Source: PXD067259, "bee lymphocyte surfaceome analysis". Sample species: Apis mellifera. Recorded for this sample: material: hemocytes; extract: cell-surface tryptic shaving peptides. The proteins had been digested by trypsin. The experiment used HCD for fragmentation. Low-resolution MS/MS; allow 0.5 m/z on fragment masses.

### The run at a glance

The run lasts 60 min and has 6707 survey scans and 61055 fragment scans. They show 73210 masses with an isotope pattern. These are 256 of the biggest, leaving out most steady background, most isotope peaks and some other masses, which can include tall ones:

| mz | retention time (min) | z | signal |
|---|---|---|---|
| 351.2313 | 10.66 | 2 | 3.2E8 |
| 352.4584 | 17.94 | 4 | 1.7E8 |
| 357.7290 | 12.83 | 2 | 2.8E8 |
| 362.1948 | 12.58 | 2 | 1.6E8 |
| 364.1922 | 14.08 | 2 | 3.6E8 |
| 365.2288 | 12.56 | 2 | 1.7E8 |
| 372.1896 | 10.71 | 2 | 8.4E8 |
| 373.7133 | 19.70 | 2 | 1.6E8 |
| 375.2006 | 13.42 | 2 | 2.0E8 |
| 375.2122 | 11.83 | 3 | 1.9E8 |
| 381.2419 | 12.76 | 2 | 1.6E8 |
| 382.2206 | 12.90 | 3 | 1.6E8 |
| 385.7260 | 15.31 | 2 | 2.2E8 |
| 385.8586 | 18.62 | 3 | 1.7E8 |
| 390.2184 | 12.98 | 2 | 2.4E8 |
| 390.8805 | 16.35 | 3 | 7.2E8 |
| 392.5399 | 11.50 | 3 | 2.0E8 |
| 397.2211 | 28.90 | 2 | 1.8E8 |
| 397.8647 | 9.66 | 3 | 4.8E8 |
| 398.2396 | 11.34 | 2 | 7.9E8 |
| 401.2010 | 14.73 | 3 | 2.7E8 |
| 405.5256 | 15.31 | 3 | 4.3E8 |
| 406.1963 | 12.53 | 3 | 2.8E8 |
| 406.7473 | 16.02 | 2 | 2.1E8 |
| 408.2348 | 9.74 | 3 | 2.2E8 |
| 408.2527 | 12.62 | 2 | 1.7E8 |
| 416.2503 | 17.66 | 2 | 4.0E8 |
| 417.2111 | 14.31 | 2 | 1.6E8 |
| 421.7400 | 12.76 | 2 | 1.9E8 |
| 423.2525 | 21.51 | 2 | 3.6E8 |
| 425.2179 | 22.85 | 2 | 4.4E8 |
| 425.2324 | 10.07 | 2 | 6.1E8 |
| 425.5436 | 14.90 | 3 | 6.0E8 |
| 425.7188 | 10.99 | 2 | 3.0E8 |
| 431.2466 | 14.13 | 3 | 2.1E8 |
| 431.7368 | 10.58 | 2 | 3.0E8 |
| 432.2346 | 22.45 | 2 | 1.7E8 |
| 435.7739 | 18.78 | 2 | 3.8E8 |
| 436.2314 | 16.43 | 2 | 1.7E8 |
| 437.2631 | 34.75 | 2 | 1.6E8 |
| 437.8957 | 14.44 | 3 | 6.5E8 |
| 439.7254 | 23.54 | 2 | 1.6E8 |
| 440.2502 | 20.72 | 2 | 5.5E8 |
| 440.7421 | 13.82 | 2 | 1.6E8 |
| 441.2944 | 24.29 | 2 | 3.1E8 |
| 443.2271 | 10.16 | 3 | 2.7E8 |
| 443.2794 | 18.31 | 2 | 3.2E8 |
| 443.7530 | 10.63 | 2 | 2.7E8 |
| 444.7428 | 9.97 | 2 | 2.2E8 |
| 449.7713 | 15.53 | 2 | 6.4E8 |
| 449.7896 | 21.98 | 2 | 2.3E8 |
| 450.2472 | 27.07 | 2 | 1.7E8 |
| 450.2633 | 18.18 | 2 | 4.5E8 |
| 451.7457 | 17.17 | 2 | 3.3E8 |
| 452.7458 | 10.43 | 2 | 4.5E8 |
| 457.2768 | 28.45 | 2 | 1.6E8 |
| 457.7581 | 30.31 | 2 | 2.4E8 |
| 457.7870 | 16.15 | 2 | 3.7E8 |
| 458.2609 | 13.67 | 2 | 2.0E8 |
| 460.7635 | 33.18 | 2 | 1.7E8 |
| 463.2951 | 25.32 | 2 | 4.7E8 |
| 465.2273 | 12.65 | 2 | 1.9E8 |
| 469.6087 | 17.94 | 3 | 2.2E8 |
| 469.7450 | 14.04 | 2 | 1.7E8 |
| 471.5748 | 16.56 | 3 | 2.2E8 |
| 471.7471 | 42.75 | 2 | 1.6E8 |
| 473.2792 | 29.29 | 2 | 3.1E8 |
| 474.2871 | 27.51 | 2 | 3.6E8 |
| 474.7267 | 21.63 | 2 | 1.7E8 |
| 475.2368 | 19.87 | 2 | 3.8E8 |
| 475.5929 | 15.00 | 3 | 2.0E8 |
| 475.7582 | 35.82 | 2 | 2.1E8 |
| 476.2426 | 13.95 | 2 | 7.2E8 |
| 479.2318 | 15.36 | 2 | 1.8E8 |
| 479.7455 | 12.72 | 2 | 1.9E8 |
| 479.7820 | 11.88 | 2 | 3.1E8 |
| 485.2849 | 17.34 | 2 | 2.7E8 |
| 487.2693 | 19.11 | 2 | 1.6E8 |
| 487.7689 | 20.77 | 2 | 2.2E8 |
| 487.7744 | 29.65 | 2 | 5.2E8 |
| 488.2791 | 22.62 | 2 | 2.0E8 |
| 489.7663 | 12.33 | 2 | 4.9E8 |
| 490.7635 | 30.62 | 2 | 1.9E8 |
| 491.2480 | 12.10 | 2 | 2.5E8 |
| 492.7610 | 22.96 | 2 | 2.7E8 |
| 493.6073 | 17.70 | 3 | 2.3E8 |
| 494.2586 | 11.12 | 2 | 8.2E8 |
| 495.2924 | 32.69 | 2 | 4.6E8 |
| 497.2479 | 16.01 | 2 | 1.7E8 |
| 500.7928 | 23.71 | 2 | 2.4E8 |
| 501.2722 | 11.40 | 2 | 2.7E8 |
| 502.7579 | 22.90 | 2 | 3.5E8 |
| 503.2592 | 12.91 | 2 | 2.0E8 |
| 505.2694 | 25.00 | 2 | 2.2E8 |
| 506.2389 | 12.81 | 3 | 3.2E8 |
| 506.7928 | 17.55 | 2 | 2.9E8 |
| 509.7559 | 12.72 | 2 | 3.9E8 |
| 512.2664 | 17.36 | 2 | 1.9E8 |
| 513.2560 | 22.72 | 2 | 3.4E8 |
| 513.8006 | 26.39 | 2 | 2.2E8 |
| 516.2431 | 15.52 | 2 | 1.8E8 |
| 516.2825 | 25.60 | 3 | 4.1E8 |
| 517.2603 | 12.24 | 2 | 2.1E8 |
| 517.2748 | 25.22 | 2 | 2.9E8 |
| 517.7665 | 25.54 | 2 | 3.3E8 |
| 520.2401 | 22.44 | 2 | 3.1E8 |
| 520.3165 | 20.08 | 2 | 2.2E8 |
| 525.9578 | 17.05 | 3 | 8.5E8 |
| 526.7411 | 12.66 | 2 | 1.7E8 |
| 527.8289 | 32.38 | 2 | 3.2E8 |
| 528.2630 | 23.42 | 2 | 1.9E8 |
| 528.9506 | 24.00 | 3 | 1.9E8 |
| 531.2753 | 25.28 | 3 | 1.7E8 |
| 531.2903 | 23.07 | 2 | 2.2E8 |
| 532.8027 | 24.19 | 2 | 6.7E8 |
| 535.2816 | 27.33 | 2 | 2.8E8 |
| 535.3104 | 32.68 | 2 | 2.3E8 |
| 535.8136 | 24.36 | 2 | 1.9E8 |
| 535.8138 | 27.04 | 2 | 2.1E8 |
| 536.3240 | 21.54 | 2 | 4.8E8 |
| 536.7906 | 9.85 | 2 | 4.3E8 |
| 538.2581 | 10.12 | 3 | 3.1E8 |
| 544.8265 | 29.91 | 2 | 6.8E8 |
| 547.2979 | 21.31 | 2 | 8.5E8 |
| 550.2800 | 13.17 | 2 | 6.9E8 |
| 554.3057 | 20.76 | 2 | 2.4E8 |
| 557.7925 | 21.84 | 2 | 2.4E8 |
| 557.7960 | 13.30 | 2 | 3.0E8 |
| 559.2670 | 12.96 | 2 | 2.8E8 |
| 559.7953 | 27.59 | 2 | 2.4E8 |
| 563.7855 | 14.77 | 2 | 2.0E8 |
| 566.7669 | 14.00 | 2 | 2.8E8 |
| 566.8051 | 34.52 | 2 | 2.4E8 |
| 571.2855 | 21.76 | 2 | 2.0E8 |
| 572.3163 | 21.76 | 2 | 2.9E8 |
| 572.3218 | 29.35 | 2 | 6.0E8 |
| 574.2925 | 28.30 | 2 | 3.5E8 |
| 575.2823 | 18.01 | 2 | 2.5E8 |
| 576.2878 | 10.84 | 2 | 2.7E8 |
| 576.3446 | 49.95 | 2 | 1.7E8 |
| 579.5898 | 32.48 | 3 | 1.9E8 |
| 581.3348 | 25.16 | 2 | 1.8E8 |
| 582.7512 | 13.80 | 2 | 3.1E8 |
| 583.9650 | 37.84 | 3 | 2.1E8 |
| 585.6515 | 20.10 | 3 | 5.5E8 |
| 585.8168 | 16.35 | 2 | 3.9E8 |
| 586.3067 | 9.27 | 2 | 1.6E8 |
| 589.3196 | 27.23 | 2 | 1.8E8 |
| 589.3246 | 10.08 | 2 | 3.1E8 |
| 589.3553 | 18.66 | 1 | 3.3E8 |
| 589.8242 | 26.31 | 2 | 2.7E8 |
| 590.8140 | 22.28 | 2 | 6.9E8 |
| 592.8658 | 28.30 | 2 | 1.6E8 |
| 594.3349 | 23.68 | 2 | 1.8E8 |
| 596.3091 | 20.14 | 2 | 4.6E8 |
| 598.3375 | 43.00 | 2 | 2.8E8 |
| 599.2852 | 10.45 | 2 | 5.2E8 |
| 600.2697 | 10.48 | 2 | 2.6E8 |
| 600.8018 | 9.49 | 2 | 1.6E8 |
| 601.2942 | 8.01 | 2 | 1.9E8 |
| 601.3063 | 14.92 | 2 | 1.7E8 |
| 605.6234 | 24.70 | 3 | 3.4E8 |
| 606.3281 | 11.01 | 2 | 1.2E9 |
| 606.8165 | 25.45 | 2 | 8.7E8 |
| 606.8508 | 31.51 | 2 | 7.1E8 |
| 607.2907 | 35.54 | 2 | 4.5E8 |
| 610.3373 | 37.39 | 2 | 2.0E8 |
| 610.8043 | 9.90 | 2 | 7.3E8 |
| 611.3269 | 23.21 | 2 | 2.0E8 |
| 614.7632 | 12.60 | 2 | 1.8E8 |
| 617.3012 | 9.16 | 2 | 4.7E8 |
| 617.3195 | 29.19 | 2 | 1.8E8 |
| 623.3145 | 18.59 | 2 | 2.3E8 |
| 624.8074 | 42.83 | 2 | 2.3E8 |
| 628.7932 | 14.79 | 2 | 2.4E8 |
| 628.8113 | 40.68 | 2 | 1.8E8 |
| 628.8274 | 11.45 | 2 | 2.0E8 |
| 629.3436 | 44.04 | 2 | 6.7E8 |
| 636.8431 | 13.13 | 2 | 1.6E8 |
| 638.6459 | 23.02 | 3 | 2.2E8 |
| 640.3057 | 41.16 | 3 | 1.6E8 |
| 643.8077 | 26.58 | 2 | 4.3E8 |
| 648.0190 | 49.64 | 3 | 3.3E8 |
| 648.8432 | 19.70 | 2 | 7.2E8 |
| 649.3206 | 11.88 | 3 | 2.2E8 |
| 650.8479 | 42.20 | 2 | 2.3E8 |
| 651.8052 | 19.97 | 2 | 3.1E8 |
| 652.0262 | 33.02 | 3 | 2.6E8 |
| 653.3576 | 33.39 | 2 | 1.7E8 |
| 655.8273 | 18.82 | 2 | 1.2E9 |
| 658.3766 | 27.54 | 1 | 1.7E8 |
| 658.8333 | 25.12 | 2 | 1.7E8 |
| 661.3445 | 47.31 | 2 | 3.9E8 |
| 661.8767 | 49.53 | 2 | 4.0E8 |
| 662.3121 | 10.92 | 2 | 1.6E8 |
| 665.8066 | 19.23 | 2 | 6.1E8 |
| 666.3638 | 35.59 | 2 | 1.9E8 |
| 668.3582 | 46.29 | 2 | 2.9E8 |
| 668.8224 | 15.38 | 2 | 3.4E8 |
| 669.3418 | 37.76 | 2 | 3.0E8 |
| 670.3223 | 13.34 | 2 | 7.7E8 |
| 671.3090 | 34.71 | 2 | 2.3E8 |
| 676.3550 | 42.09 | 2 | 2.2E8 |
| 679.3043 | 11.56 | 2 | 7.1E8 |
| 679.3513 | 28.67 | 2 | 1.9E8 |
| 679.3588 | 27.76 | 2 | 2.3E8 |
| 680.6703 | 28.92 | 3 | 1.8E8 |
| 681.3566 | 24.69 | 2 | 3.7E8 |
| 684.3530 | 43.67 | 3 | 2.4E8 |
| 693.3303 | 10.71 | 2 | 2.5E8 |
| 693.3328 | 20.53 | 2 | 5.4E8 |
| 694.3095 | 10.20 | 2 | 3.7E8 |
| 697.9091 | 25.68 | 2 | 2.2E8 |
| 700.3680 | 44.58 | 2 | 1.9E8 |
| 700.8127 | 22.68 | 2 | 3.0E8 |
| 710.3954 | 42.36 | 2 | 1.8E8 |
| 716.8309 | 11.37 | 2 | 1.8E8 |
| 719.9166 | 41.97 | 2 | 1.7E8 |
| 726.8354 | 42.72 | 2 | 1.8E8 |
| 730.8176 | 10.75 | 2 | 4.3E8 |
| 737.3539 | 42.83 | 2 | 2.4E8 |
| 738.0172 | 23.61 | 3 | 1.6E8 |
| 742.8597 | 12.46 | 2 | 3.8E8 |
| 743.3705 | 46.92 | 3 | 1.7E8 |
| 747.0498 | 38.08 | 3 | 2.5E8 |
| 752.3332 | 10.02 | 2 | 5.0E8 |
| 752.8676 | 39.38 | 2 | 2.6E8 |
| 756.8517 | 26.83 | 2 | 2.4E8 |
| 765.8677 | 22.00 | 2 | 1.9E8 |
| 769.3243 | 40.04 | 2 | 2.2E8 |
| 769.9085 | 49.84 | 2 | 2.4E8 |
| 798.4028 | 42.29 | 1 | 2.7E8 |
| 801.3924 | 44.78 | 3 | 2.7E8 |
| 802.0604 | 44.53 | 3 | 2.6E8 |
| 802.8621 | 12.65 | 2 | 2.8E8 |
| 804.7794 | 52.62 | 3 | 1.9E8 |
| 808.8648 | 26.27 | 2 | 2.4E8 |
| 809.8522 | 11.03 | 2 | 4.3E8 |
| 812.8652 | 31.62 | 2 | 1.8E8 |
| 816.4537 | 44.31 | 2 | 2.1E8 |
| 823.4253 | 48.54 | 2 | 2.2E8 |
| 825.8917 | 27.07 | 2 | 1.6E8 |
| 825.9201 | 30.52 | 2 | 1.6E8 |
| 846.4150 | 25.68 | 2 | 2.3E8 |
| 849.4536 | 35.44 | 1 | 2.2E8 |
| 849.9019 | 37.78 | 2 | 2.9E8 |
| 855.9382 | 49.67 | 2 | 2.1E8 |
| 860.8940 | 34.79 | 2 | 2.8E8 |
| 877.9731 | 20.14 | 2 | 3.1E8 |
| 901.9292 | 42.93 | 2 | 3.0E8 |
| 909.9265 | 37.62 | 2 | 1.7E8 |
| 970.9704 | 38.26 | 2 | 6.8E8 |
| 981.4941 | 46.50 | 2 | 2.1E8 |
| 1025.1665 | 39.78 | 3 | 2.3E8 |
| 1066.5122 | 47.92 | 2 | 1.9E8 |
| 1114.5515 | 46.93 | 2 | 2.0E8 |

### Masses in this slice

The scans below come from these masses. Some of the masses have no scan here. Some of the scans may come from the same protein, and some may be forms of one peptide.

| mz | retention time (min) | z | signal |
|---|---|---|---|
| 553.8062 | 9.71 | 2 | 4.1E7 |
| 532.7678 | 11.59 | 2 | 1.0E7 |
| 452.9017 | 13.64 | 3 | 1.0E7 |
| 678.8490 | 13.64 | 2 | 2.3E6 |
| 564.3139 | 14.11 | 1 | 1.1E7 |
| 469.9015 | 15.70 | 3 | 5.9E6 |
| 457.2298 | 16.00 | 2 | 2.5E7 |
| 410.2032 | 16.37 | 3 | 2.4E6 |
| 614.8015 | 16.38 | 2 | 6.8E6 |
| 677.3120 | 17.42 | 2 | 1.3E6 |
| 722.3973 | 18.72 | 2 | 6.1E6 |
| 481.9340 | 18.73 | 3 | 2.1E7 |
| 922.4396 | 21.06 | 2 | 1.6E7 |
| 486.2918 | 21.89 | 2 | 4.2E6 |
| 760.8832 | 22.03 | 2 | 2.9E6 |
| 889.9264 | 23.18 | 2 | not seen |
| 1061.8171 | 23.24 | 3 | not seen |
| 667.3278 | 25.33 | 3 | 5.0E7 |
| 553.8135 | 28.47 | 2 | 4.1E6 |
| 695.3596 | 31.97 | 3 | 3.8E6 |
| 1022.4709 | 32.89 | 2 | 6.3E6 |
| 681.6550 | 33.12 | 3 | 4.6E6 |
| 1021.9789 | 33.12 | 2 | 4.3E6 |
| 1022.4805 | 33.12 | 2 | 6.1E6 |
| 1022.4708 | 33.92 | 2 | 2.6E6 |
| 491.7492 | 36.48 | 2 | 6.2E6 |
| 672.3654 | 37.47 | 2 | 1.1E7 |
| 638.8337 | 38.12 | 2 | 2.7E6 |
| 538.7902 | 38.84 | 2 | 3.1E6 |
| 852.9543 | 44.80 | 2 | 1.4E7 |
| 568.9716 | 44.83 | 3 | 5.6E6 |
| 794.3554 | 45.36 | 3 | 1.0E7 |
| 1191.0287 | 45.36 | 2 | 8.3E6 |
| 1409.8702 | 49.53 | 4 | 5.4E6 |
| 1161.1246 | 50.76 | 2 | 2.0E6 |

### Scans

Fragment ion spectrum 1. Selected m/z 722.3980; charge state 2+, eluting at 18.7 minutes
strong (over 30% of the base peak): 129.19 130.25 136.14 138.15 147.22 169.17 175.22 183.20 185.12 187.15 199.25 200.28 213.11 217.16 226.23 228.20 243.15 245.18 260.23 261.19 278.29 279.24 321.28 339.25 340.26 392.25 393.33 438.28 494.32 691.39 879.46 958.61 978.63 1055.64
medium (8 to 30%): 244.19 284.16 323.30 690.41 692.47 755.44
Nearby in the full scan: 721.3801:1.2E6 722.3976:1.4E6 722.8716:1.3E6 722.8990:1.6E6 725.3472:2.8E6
Assignments: 147.22 y1, 278.29 y2, 494.32 y4, 690.41 y6, 226.23 b2, 339.25 b3, 129.19 y1-H2O, 260.23 y2-H2O, 321.28 b3-H2O
ID: KPIQVSTPVSEMK
Match confidence: confident

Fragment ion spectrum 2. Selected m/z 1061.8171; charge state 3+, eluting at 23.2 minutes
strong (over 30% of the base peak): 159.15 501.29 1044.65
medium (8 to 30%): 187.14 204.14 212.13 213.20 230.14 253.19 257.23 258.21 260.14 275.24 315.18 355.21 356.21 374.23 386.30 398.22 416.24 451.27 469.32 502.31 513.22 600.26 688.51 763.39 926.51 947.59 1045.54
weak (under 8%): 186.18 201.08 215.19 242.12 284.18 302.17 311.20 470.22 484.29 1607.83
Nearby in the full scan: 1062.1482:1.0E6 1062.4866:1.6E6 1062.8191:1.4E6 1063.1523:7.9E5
Assignments: 275.24 y2, 501.29 y4, 600.26 y5, 763.39 y6, 926.51 y7, 1607.83 y13, 187.14 b2, 315.18 b3, 416.24 b4, 257.23 y2-H2O, 258.21 y2-NH3, 386.30 y3-H2O, 484.29 y4-NH3, 242.12 y4-H2O²⁺, 398.22 b4-H2O, 469.32 b5-H2O, 159.15 a2, 502.31 y4 M+1
ID: SVQTAETGDSGSIQSQTEADQHYYVPEQK
Match confidence: fairly confident

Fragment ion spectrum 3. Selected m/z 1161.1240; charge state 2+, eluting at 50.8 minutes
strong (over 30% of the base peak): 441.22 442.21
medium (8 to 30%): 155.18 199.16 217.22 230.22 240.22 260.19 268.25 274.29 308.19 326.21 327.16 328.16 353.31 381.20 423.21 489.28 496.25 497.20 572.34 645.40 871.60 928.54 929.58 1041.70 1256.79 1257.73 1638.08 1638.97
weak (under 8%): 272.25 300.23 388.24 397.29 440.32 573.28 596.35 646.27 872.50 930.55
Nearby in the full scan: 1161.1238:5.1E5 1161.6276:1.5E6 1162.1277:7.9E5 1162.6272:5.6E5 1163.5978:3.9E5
Assignments: 260.19 y2, 388.24 y3, 489.28 y4, 645.40 y6, 871.60 y8, 928.54 y9, 1041.70 y10, 1256.79 y12, 326.21 b3, 441.22 b4, 572.34 b5, 308.19 b3-H2O, 423.21 b4-H2O, 442.21 b4 M+1, 573.28 b5 M+1, 872.50 y8 M+1
ID: (-17.03)-QITDMLPGIISQLGPEGVTQLK
Match confidence: confident

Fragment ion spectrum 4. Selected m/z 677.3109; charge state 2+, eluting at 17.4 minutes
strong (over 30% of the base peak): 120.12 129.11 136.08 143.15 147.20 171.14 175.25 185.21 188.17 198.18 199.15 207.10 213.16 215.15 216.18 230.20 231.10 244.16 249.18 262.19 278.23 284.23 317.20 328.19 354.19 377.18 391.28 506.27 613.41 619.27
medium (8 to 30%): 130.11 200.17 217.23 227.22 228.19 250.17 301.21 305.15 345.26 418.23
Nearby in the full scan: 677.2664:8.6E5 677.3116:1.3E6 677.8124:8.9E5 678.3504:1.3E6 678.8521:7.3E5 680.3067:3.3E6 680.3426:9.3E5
Assignments: 147.20 y1, 262.19 y2, 377.18 y3, 506.27 y4, 619.27 y5, 216.18 b2, 345.26 b3, 129.11 y1-H2O, 301.21 y5-H2O²⁺, 198.18 b2-H2O, 199.15 b2-NH3, 328.19 b3-NH3, 188.17 a2, 317.20 a3, 136.08 imm(Y)
ID: NTEINYIEDDK
Match confidence: confident

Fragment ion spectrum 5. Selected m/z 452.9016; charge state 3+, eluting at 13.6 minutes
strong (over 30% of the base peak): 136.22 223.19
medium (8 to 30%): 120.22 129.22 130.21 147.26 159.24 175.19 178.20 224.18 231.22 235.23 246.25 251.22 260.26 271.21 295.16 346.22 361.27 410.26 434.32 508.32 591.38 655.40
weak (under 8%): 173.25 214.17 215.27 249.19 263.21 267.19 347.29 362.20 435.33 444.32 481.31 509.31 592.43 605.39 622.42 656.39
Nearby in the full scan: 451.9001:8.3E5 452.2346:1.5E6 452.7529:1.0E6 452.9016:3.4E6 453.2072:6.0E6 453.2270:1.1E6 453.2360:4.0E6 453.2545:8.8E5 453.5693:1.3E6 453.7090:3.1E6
Assignments: 147.26 y1, 260.26 y2, 434.32 y4, 508.32 b4, 129.22 y1-H2O, 130.21 y1-NH3, 249.19 b2-NH3, 605.39 b5-H2O, 159.24 imm(W), 435.33 y4 M+1, 509.31 b4 M+1
ID: KHEIDNWSSIK
Match confidence: confident

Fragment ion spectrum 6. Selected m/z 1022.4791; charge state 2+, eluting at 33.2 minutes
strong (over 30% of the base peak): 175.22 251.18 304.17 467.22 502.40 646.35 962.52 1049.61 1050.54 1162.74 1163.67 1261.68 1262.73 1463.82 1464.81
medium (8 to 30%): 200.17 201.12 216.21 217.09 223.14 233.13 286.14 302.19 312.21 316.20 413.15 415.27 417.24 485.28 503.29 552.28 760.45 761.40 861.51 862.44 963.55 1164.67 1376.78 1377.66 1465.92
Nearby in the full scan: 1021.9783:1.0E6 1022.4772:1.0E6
Assignments: 175.22 y1, 304.17 y2, 502.40 y4, 646.35 y6, 760.45 y7, 861.51 y8, 962.52 y9, 1049.61 y10, 1162.74 y11, 1261.68 y12, 1376.78 y13, 1463.82 y14, 251.18 b2, 467.22 b4, 286.14 y2-H2O, 485.28 y4-NH3, 233.13 b2-H2O, 223.14 a2, 552.28 a5, 862.44 y8 M+1, 963.55 y9 M+1, 1050.54 y10 M+1, 1163.67 y11 M+1, 1262.73 y12 M+1, 1377.66 y13 M+1, 1464.81 y14 M+1
ID: YSTDLSDVLSTTNGSPTER via the M+1 peak
Match confidence: fairly confident
Lower-ranked matches: YSTDLSDVLSTTN(+0.98)GSPTER [doubtful]
The 1 Da shift has two readings: isotope or deamidation.

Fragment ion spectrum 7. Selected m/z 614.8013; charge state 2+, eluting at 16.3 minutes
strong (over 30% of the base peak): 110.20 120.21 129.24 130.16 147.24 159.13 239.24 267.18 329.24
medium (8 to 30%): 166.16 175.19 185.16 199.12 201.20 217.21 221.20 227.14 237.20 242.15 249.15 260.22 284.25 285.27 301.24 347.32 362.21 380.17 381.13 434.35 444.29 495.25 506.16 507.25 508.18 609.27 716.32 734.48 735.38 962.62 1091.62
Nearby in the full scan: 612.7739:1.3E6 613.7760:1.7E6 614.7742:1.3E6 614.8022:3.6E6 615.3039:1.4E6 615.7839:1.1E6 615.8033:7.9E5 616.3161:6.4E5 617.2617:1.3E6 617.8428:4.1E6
Relative to scan 5, this peptide measures about 128.09 Da lighter. Shared peaks include that scan's y1, y2 and y4. Moved by the same mass: that scan's b4 to 380.17 (b3 here).
Assignments: 147.24 y1, 260.22 y2, 347.32 y3, 434.35 y4, 734.48 y6, 962.62 y8, 1091.62 y9, 267.18 b2, 380.17 b3, 495.25 b4, 609.27 b5, 129.24 y1-H2O, 130.16 y1-NH3, 329.24 y3-H2O, 249.15 b2-H2O, 362.21 b3-H2O, 239.24 a2, 159.13 imm(W)
ID: HEIDNWSSIK
Match confidence: confident

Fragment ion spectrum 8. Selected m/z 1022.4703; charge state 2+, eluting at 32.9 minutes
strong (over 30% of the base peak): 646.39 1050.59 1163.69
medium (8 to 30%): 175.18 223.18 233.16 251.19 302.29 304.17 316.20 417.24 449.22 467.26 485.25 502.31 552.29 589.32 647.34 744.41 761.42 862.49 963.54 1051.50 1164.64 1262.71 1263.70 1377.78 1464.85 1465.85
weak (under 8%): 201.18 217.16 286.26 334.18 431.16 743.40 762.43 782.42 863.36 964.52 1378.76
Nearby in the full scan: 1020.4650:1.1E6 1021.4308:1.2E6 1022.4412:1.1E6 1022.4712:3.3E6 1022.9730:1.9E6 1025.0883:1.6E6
Assignments: 175.18 y1, 304.17 y2, 502.31 y4, 589.32 y5, 646.39 y6, 761.42 y7, 862.49 y8, 963.54 y9, 1050.59 y10, 1163.69 y11, 1262.71 y12, 1377.78 y13, 1464.85 y14, 251.19 b2, 467.26 b4, 782.42 b7, 286.26 y2-H2O, 485.25 y4-NH3, 743.40 y7-H2O, 744.41 y7-NH3, 233.16 b2-H2O, 334.18 b3-H2O, 449.22 b4-H2O, 223.18 a2, 552.29 a5, 647.34 y6 M+1, 762.43 y7 M+1, 964.52 y9 M+1, 1051.50 y10 M+1, 1263.70 y12 M+1, 1378.76 y13 M+1, 1465.85 y14 M+1
ID: YSTDLSDVLSTTN(+0.98)GSPTER
Match confidence: fairly confident

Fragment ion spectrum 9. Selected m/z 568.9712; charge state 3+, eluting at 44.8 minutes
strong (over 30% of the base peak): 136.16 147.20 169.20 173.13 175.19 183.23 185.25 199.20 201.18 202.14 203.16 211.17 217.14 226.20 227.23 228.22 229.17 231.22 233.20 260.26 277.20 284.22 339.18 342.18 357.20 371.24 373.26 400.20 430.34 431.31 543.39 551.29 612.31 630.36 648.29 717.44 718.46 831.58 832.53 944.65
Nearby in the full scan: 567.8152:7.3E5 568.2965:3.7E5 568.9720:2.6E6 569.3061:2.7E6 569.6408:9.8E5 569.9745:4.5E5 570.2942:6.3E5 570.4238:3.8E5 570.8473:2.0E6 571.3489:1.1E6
Assignments: 147.20 y1, 260.26 y2, 373.26 y3, 430.34 y4, 543.39 y5, 630.36 y6, 717.44 y7, 831.58 y8, 944.65 y9, 231.22 b2, 648.29 b6, 203.16 a2, 431.31 y4 M+1, 718.46 y7 M+1, 832.53 y8 M+1
ID: TESENSLLNSSIGLLK
Match confidence: confident

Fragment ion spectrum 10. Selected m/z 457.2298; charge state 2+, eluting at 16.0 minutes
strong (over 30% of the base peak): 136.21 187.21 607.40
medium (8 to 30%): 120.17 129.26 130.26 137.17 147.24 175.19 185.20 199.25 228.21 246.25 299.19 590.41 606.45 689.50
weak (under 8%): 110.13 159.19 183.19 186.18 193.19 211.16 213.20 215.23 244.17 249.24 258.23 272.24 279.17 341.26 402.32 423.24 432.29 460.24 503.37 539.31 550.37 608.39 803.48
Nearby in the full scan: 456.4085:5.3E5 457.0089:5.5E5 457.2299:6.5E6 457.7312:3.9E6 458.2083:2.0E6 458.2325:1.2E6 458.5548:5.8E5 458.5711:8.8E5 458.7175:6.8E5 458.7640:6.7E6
Assignments: none
ID: no peptide assigned

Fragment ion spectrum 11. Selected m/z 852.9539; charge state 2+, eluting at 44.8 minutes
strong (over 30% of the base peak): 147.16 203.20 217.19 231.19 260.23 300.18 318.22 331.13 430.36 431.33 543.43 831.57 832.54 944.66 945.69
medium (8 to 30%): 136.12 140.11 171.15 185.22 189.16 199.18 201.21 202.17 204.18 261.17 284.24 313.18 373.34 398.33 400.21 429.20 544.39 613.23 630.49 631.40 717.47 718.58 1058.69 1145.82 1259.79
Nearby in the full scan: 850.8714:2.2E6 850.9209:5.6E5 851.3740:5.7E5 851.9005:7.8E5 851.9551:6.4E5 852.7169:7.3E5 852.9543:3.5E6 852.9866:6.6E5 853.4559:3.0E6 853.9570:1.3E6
The same neutral mass as scan 9, at another charge and at about the same time. Shared peaks include scan 9's y2, y3, y4, y5, y6, y7, y8 and y9.
Assignments: 147.16 y1, 260.23 y2, 373.34 y3, 430.36 y4, 543.43 y5, 630.49 y6, 717.47 y7, 831.57 y8, 944.66 y9, 231.19 b2, 318.22 b3, 300.18 b3-H2O, 429.20 b4-H2O, 203.20 a2
ID: TESENSLLNSSIGLLK
Match confidence: confident

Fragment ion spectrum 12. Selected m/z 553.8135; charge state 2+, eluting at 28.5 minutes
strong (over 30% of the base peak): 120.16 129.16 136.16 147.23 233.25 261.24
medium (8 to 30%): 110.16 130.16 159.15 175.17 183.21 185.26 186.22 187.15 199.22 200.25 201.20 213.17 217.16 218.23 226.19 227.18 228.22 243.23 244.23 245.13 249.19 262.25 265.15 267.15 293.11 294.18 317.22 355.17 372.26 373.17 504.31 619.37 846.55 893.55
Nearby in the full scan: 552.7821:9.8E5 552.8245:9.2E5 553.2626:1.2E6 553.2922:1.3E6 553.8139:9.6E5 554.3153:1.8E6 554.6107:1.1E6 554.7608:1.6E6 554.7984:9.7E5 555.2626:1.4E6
Assignments: 147.23 y1, 317.22 y3, 619.37 y6, 846.55 y8, 261.24 b2, 129.16 y1-H2O, 187.15 y2-NH3, 243.23 b2-H2O, 233.25 a2
ID: FININSTLGK
Match confidence: fairly confident

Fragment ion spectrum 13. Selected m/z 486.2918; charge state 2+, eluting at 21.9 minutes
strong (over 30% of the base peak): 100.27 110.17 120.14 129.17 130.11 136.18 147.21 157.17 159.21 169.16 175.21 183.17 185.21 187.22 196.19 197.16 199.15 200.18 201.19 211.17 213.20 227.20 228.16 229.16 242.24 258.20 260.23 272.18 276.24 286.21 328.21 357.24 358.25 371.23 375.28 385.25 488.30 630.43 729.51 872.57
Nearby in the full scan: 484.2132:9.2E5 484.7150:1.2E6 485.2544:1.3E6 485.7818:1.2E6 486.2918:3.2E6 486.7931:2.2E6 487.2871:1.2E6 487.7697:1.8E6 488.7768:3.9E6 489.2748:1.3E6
Assignments: 147.21 y1, 276.24 y2, 375.28 y3, 488.30 y4, 872.57 y8, 157.17 b2, 272.18 b3, 385.25 b4, 129.17 a2
ID: VGDLVIVEK
Match confidence: confident

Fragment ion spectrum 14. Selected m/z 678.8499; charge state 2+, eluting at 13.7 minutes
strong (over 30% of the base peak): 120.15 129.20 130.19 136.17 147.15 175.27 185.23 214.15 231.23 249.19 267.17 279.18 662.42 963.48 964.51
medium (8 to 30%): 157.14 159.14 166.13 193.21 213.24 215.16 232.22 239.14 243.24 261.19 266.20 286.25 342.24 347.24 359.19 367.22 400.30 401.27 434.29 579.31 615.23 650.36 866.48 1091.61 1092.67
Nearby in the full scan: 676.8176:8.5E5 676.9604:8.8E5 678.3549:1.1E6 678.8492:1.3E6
Relative to scan 7, this peptide measures about 128.10 Da heavier. Shared peaks include scan 7's y1, y3, y4 and y9.
Assignments: 147.15 y1, 347.24 y3, 434.29 y4, 1091.61 y9, 615.23 y10²⁺, 266.20 b2, 129.20 y1-H2O, 243.24 y2-NH3, 249.19 b2-NH3, 367.22 a3, 159.14 imm(W), 1092.67 y9 M+1
ID: KHEIDNWSSIK
Match confidence: confident

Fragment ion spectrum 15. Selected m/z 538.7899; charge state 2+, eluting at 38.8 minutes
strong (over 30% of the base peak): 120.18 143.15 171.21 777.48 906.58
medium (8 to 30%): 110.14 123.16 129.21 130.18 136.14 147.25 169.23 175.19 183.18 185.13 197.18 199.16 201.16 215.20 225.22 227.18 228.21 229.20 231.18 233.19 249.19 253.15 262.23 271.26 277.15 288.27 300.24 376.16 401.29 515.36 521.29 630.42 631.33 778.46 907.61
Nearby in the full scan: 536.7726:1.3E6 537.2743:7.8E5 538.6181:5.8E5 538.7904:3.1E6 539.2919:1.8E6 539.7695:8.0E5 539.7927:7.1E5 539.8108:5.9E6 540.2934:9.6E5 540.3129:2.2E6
Assignments: 175.19 y1, 288.27 y2, 401.29 y3, 515.36 y4, 630.42 y5, 777.48 y6, 906.58 y7, 171.21 b2, 300.24 b3, 271.26 y2-NH3, 143.15 a2, 120.18 imm(F), 631.33 y5 M+1, 778.46 y6 M+1, 907.61 y7 M+1
ID: GLEFDNILR
Match confidence: confident

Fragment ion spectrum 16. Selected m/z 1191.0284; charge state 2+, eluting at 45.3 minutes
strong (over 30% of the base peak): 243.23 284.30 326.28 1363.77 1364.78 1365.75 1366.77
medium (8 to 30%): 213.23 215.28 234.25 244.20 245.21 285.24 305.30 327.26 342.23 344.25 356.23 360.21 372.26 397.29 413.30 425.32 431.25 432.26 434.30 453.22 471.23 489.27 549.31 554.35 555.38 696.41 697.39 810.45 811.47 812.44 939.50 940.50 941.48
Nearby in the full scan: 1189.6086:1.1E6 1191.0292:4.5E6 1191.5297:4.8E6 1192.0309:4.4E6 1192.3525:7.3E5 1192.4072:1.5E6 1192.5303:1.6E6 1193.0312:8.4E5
Assignments: 234.25 y2, 305.30 y3, 434.30 y4, 549.31 y5, 696.41 y6, 810.45 y7, 939.50 y8, 1363.77 y12, 431.25 b4, 284.30 b3-H2O, 413.30 b4-H2O
ID: STLEEDDEVPDLVENFDEASK
Match confidence: fairly confident

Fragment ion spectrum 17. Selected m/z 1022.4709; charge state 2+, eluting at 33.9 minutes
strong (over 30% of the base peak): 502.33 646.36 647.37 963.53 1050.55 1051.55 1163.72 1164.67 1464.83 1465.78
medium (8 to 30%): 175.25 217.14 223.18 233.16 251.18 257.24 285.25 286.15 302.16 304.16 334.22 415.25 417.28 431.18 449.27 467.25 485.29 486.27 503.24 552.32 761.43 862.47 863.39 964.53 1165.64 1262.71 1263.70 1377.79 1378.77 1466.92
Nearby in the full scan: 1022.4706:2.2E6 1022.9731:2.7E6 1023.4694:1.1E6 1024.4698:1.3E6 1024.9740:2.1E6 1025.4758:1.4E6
The same precursor as scan 8. Recurring here: that scan's y7, y8, y9, y10, y11, y12, y13 and y14.
Assignments: 175.25 y1, 304.16 y2, 502.33 y4, 646.36 y6, 761.43 y7, 862.47 y8, 963.53 y9, 1050.55 y10, 1163.72 y11, 1262.71 y12, 1377.79 y13, 1464.83 y14, 251.18 b2, 467.25 b4, 286.15 y2-H2O, 485.29 y4-NH3, 233.16 b2-H2O, 334.22 b3-H2O, 449.27 b4-H2O, 223.18 a2, 552.32 a5, 503.24 y4 M+1, 647.37 y6 M+1, 964.53 y9 M+1, 1051.55 y10 M+1, 1164.67 y11 M+1, 1263.70 y12 M+1, 1378.77 y13 M+1, 1465.78 y14 M+1
ID: YSTDLSDVLSTTN(+0.98)GSPTER
Match confidence: fairly confident

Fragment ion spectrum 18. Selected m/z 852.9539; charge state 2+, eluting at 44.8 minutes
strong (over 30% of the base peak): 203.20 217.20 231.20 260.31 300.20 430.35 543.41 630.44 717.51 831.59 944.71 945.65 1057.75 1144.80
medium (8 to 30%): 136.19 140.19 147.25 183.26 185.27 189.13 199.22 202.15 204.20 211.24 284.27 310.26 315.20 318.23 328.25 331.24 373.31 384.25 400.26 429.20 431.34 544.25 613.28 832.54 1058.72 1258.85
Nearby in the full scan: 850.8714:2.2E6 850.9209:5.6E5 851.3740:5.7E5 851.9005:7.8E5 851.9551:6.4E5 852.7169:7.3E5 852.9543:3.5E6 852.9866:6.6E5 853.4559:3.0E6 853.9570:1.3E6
Same precursor as scan 11 and at about the same time. Shared peaks include that scan's y2, y3, y4, y5, y6, y7, y8 and y9.
Assignments: 147.25 y1, 260.31 y2, 373.31 y3, 430.35 y4, 543.41 y5, 630.44 y6, 717.51 y7, 831.59 y8, 944.71 y9, 1057.75 y10, 1144.80 y11, 1258.85 y12, 231.20 b2, 318.23 b3, 300.20 b3-H2O, 429.20 b4-H2O, 203.20 a2, 431.34 y4 M+1, 832.54 y8 M+1, 945.65 y9 M+1, 1058.72 y10 M+1
ID: TESENSLLNSSIGLLK
Match confidence: confident

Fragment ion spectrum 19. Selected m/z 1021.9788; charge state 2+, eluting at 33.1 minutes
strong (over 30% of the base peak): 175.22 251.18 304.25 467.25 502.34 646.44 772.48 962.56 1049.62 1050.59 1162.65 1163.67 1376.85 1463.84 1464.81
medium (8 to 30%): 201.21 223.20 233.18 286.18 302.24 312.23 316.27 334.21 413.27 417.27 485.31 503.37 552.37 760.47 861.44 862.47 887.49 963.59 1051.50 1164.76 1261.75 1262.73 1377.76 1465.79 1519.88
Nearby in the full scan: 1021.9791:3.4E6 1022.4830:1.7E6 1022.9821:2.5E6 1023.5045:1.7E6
Against scan 8, this peptide measures about 0.98 Da lighter. Shared peaks include scan 8's b2, b4, y1, y2, y4 and y6.
Assignments: 175.22 y1, 304.25 y2, 502.34 y4, 646.44 y6, 760.47 y7, 861.44 y8, 962.56 y9, 1049.62 y10, 1162.65 y11, 1261.75 y12, 1376.85 y13, 1463.84 y14, 251.18 b2, 467.25 b4, 286.18 y2-H2O, 485.31 y4-NH3, 233.18 b2-H2O, 334.21 b3-H2O, 223.20 a2, 552.37 a5, 503.37 y4 M+1, 862.47 y8 M+1, 963.59 y9 M+1, 1050.59 y10 M+1, 1163.67 y11 M+1, 1377.76 y13 M+1, 1464.81 y14 M+1
ID: YSTDLSDVLSTTNGSPTER
Match confidence: confident

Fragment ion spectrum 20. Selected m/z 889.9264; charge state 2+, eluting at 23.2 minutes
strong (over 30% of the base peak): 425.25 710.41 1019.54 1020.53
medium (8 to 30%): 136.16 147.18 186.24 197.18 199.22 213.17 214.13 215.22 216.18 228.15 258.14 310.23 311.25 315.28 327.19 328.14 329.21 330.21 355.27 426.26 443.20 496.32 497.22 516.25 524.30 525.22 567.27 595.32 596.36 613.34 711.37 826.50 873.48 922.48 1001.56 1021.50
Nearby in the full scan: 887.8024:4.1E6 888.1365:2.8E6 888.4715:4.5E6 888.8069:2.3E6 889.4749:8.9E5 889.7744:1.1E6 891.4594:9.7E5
Assignments: 147.18 y1, 310.23 y2, 425.25 y3, 496.32 y4, 595.32 y5, 710.41 y6, 922.48 y8, 1019.54 y9, 214.13 b2, 315.28 b3, 1001.56 y9-H2O, 197.18 b2-NH3, 186.24 a2, 136.16 imm(Y), 596.36 y5 M+1, 711.37 y6 M+1, 1020.53 y9 M+1
ID: VNTSSASLPPDDVADYK
Match confidence: confident

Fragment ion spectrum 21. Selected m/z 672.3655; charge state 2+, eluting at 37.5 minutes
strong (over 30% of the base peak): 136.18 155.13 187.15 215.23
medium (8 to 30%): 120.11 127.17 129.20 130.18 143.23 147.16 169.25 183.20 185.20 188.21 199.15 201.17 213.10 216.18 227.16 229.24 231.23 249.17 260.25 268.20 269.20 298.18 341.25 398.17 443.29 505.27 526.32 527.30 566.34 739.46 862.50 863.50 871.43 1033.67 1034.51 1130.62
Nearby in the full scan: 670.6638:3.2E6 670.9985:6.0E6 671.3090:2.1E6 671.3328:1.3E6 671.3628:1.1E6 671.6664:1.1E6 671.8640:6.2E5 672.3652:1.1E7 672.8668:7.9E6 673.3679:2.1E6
Assignments: 147.16 y1, 260.25 y2, 505.27 y4, 862.50 y7, 215.23 b2, 129.20 y1-H2O, 187.15 a2, 341.25 a4
ID: TIPGIEEVNMIK
Match confidence: fairly confident

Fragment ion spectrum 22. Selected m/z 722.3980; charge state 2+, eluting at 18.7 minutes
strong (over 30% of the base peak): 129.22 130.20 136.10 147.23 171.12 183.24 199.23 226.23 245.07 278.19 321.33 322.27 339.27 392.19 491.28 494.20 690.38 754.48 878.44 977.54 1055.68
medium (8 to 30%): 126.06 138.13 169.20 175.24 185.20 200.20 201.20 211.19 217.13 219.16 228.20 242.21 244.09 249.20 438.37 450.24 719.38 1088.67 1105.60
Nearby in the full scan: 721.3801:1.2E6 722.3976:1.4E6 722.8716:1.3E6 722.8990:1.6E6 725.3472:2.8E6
Same precursor as scan 1 and at about the same time. Shared peaks include that scan's b2, b3, y1, y2, y4 and y6.
Assignments: 147.23 y1, 278.19 y2, 494.20 y4, 690.38 y6, 878.44 y8, 977.54 y9, 1105.60 y10, 226.23 b2, 339.27 b3, 754.48 b7, 129.22 y1-H2O, 321.33 b3-H2O, 450.24 b4-NH3
ID: KPIQVSTPVSEMK
Match confidence: confident

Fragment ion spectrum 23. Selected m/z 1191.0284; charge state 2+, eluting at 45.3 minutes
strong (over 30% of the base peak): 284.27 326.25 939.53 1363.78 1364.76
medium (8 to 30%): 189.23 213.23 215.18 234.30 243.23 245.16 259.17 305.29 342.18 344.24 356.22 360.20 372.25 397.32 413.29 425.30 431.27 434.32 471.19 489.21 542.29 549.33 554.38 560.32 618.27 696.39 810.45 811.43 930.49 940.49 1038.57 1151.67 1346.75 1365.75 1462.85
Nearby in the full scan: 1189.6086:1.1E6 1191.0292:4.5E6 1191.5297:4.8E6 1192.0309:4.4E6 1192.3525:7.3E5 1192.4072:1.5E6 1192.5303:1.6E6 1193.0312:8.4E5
Same precursor as scan 16 and at about the same time. The peaks in common include scan 16's y2, y3, y4, y5, y6, y7, y8 and y12.
Assignments: 234.30 y2, 305.29 y3, 434.32 y4, 549.33 y5, 696.39 y6, 810.45 y7, 939.53 y8, 1038.57 y9, 1151.67 y10, 1363.78 y12, 1462.85 y13, 189.23 b2, 431.27 b4, 560.32 b5, 1346.75 y12-NH3, 284.27 b3-H2O, 413.29 b4-H2O, 542.29 b5-H2O, 811.43 y7 M+1, 940.49 y8 M+1, 1364.76 y12 M+1
ID: STLEEDDEVPDLVENFDEASK
Match confidence: confident

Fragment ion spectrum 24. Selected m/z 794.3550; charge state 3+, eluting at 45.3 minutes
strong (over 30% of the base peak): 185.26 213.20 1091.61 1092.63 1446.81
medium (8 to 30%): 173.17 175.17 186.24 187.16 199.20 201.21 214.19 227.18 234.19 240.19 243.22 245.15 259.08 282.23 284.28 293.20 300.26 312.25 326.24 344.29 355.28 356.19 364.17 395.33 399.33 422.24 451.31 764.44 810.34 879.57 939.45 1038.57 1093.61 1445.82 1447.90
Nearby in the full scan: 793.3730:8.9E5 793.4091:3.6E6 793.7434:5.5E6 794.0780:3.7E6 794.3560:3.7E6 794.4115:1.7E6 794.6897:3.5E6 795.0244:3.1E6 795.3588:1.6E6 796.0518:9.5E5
The same neutral mass as scan 16, in a different charge state and at about the same time. Recurring here: scan 16's y2, y7 and y8.
Assignments: 234.19 y2, 810.34 y7, 939.45 y8, 1038.57 y9, 284.28 b3-H2O
ID: STLEEDDEVPDLVENFDEASK
Match confidence: tentative

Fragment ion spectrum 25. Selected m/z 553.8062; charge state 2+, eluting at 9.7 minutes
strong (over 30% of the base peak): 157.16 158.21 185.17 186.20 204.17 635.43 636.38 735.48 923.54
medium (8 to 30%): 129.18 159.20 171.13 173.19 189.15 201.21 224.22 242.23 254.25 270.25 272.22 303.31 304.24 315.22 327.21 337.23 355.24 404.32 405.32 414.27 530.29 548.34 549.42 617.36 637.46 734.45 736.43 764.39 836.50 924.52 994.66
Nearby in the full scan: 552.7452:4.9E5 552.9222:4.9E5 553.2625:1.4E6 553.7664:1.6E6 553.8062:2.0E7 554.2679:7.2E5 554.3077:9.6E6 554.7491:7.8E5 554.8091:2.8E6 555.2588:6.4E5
Assignments: 204.17 y2, 303.31 y3, 404.32 y4, 548.34 y6, 635.43 y7, 734.45 y8, 185.17 b2, 272.22 b3, 129.18 y1-H2O, 530.29 y6-H2O, 617.36 y7-H2O, 254.25 b3-H2O, 355.24 b4-H2O, 157.16 a2
ID: LASTVSGSTVGK
Match confidence: confident

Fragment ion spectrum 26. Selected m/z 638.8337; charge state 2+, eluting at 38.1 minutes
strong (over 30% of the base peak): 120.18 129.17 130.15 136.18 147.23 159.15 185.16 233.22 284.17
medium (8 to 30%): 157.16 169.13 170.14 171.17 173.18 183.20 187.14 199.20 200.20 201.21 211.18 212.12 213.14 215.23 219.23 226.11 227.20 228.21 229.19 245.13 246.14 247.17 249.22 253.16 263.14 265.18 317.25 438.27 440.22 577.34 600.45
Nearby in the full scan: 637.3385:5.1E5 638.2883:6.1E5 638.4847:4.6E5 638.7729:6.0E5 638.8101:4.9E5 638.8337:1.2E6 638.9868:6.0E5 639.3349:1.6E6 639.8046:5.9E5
Assignments: 147.23 y1, 246.14 y2, 600.45 y6, 129.17 y1-H2O, 228.21 y2-H2O, 229.19 y2-NH3
ID: WTEEMGLALVK
Match confidence: tentative

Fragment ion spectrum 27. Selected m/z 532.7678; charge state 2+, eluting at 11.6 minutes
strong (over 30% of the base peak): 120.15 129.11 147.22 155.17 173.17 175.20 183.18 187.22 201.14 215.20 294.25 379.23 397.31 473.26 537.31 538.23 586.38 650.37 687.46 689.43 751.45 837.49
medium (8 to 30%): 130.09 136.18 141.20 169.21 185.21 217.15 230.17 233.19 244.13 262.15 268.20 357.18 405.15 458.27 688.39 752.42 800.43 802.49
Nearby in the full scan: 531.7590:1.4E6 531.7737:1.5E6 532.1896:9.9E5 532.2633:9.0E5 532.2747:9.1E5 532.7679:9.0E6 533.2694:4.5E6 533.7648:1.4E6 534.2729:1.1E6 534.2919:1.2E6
Assignments: 147.22 y1, 294.25 y2, 537.31 y4, 650.37 y5, 751.45 y6, 201.14 b2, 129.11 y1-H2O, 183.18 b2-H2O, 397.31 b4-H2O, 173.17 a2, 538.23 y4 M+1, 752.42 y6 M+1
ID: EAITINEM(+15.99)K
Match confidence: confident

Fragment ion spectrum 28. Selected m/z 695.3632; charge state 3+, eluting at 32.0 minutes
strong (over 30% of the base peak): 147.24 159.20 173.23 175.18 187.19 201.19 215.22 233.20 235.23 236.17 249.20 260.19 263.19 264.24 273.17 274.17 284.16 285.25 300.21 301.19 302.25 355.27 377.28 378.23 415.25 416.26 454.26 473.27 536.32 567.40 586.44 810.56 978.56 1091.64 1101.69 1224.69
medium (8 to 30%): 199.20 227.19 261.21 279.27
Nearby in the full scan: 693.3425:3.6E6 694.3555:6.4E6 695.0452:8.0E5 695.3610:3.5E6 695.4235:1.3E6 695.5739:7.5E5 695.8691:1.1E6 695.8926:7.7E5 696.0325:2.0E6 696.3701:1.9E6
Assignments: 147.24 y1, 355.27 y3, 454.26 y4, 567.40 y5, 810.56 y8, 1224.69 y12, 215.22 b2, 187.19 a2
ID: LTGGISTMVGNNEGSVIVHAK
Match confidence: fairly confident

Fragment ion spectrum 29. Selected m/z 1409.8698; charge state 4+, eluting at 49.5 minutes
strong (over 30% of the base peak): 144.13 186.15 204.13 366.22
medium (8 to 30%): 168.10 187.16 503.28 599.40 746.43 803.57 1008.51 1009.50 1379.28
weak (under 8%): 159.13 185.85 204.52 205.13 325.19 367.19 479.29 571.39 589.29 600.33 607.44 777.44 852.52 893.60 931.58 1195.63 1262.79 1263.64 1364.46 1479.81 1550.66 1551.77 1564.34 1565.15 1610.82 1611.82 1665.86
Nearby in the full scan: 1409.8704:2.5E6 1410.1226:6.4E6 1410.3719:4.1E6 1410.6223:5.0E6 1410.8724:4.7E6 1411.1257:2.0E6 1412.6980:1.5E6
Assignments: none
ID: not identified

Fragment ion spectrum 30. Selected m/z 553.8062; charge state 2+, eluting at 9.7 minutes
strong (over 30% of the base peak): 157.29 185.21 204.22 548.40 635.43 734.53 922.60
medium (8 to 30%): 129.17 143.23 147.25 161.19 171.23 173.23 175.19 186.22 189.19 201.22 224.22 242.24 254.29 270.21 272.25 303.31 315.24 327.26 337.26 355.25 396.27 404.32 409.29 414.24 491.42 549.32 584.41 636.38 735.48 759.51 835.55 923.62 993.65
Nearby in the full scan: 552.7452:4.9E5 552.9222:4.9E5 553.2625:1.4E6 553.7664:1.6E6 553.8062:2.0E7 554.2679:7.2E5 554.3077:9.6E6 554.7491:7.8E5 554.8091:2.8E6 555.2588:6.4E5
The same precursor as scan 25 and at about the same time. Recurring here: scan 25's b2, b3, y2, y3, y4, y6, y7 and y8.
Assignments: 147.25 y1, 204.22 y2, 303.31 y3, 404.32 y4, 491.42 y5, 548.40 y6, 635.43 y7, 734.53 y8, 835.55 y9, 922.60 y10, 993.65 y11, 185.21 b2, 272.25 b3, 129.17 y1-H2O, 254.29 b3-H2O, 355.25 b4-H2O, 157.29 a2, 549.32 y6 M+1, 636.38 y7 M+1, 735.48 y8 M+1, 923.62 y10 M+1
ID: LASTVSGSTVGK
Match confidence: confident

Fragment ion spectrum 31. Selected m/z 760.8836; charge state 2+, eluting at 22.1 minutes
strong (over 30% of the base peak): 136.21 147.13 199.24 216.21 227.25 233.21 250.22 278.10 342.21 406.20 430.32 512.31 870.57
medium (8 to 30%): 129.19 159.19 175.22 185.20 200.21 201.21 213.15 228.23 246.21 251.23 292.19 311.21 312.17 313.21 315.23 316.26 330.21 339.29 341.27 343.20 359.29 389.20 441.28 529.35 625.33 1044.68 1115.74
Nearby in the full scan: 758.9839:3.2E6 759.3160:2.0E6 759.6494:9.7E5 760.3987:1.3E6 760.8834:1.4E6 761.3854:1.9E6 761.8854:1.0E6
Assignments: 147.13 y1, 246.21 y2, 359.29 y3, 430.32 y4, 529.35 y5, 870.57 y8, 1044.68 y10, 1115.74 y11, 278.10 b2, 406.20 b3, 129.19 y1-H2O, 341.27 y3-H2O, 342.21 y3-NH3, 389.20 b3-NH3, 250.22 a2, 136.21 imm(Y)
ID: NYQASSPDEVALVK
Match confidence: confident

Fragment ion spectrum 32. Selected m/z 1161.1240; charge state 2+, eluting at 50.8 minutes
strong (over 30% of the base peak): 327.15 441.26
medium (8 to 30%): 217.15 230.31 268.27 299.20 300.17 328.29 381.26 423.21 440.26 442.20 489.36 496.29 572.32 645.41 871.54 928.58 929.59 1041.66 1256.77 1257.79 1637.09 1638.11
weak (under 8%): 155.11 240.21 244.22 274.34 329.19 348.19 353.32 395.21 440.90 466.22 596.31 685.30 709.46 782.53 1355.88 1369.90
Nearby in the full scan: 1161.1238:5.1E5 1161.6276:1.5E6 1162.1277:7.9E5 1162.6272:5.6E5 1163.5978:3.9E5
Same precursor as scan 3 and at about the same time. Recurring here: that scan's b4, b5, y4, y6, y8, y9, y10 and y12.
Assignments: 489.36 y4, 645.41 y6, 871.54 y8, 928.58 y9, 1041.66 y10, 1256.77 y12, 1369.90 y13, 1637.09 y16, 441.26 b4, 572.32 b5, 685.30 b6, 782.53 b7, 423.21 b4-H2O, 442.20 b4 M+1, 929.59 y9 M+1, 1257.79 y12 M+1, 1638.11 y16 M+1
ID: (-17.03)-QITDMLPGIISQLGPEGVTQLK
Match confidence: confident

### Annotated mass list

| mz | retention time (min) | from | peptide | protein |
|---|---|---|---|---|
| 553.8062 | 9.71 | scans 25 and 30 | LASTVSGSTVGK | Transcription factor BTF3 (A0A7M7L6B0) |
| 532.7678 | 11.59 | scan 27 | EAITINEM(+15.99)K | Transcription factor BTF3 (A0A7M7L6B0) |
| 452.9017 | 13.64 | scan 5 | KHEIDNWSSIK | Uncharacterized protein LOC724160 isoform X1 (A0A7M7FXS7) |
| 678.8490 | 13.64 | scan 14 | KHEIDNWSSIK | Uncharacterized protein LOC724160 isoform X1 (A0A7M7FXS7) |
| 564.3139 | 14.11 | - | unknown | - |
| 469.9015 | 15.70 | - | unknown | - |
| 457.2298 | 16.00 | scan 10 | unknown | - |
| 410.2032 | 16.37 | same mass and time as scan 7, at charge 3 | HEIDNWSSIK | Uncharacterized protein LOC724160 isoform X1 (A0A7M7FXS7) |
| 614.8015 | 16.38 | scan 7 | HEIDNWSSIK | Uncharacterized protein LOC724160 isoform X1 (A0A7M7FXS7) |
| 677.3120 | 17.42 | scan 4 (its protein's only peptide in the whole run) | NTEINYIEDDK | RNA polymerase II-associated protein 3 (A0A7M7L4Y1) (rests on one peptide) |
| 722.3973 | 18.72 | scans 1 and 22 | KPIQVSTPVSEMK | Uncharacterized protein LOC724160 isoform X1 (A0A7M7FXS7) |
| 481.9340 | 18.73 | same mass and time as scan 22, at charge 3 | KPIQVSTPVSEMK | Uncharacterized protein LOC724160 isoform X1 (A0A7M7FXS7) |
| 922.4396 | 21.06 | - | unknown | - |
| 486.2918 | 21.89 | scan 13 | VGDLVIVEK | Phospholipid-transporting ATPase (A0A7M7GZR3) |
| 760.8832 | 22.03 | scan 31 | NYQASSPDEVALVK | Phospholipid-transporting ATPase (A0A7M7GZR3) |
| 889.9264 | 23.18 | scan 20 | VNTSSASLPPDDVADYK | Uncharacterized protein LOC724160 isoform X1 (A0A7M7FXS7) |
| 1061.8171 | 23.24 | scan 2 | SVQTAETGDSGSIQSQTEADQHYYVPEQK | Phospholipid-transporting ATPase (A0A7M7GZR3) |
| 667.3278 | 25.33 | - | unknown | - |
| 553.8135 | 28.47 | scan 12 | FININSTLGK | Isoleucine--tRNA ligase, cytoplasmic (A0A7M7R9T5) |
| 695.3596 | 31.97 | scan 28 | LTGGISTMVGNNEGSVIVHAK | Sorting and assembly machinery component 50 homolog (A0A7M7R6Z8) |
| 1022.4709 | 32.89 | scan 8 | YSTDLSDVLSTTN(+0.98)GSPTER | Uncharacterized protein LOC724160 isoform X1 (A0A7M7FXS7) |
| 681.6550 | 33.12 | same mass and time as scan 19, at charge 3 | YSTDLSDVLSTTNGSPTER | Uncharacterized protein LOC724160 isoform X1 (A0A7M7FXS7) |
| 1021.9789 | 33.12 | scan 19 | YSTDLSDVLSTTNGSPTER | Uncharacterized protein LOC724160 isoform X1 (A0A7M7FXS7) |
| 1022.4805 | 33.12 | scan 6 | YSTDLSDVLSTTNGSPTER via the M+1 peak | Uncharacterized protein LOC724160 isoform X1 (A0A7M7FXS7) |
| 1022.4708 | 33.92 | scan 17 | YSTDLSDVLSTTN(+0.98)GSPTER | Uncharacterized protein LOC724160 isoform X1 (A0A7M7FXS7) |
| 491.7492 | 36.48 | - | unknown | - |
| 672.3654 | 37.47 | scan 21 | TIPGIEEVNMIK | Transcription factor BTF3 (A0A7M7L6B0) |
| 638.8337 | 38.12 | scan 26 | WTEEMGLALVK (uncertain) | Phospholipid-transporting ATPase (A0A7M7GZR3), if the peptide is right |
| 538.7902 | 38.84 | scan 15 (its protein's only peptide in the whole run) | GLEFDNILR | Bis(5'-adenosyl)-triphosphatase enpp4 isoform X1 (A0A7M7GV90) (rests on one peptide) |
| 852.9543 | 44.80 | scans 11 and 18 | TESENSLLNSSIGLLK | Uncharacterized protein LOC724160 isoform X1 (A0A7M7FXS7) |
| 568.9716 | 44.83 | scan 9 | TESENSLLNSSIGLLK | Uncharacterized protein LOC724160 isoform X1 (A0A7M7FXS7) |
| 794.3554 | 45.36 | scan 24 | STLEEDDEVPDLVENFDEASK (uncertain) | Transcription factor BTF3 (A0A7M7L6B0), if the peptide is right |
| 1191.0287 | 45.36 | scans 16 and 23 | STLEEDDEVPDLVENFDEASK | Transcription factor BTF3 (A0A7M7L6B0) |
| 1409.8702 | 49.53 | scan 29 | unknown | - |
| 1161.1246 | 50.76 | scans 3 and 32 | (-17.03)-QITDMLPGIISQLGPEGVTQLK | Transcription factor BTF3 (A0A7M7L6B0) |

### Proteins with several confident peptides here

- Scans 1, 5, 6, 7, 8, 9, 11, 14, 17, 18, 19, 20 and 22: 6 peptides of Uncharacterized protein LOC724160 isoform X1 (724160, A0A7M7FXS7). These scans cover residues 386-402, 406-424, 427-437, 441-456 and 460-472 of its 498 residues.
- Scans 2, 13 and 31: 3 peptides of Phospholipid-transporting ATPase (LOC413138, A0A7M7GZR3). These scans cover residues 206-214, 534-562 and 564-577 of its 1116 residues. Scan 26 may belong here too.
- Scans 3, 16, 21, 23, 25, 27, 30 and 32: 5 peptides of Transcription factor BTF3 (LOC726620, A0A7M7L6B0). These scans cover residues 50-61, 93-114, 116-148 and 169-177 of its 186 residues. Scan 24 may belong here too.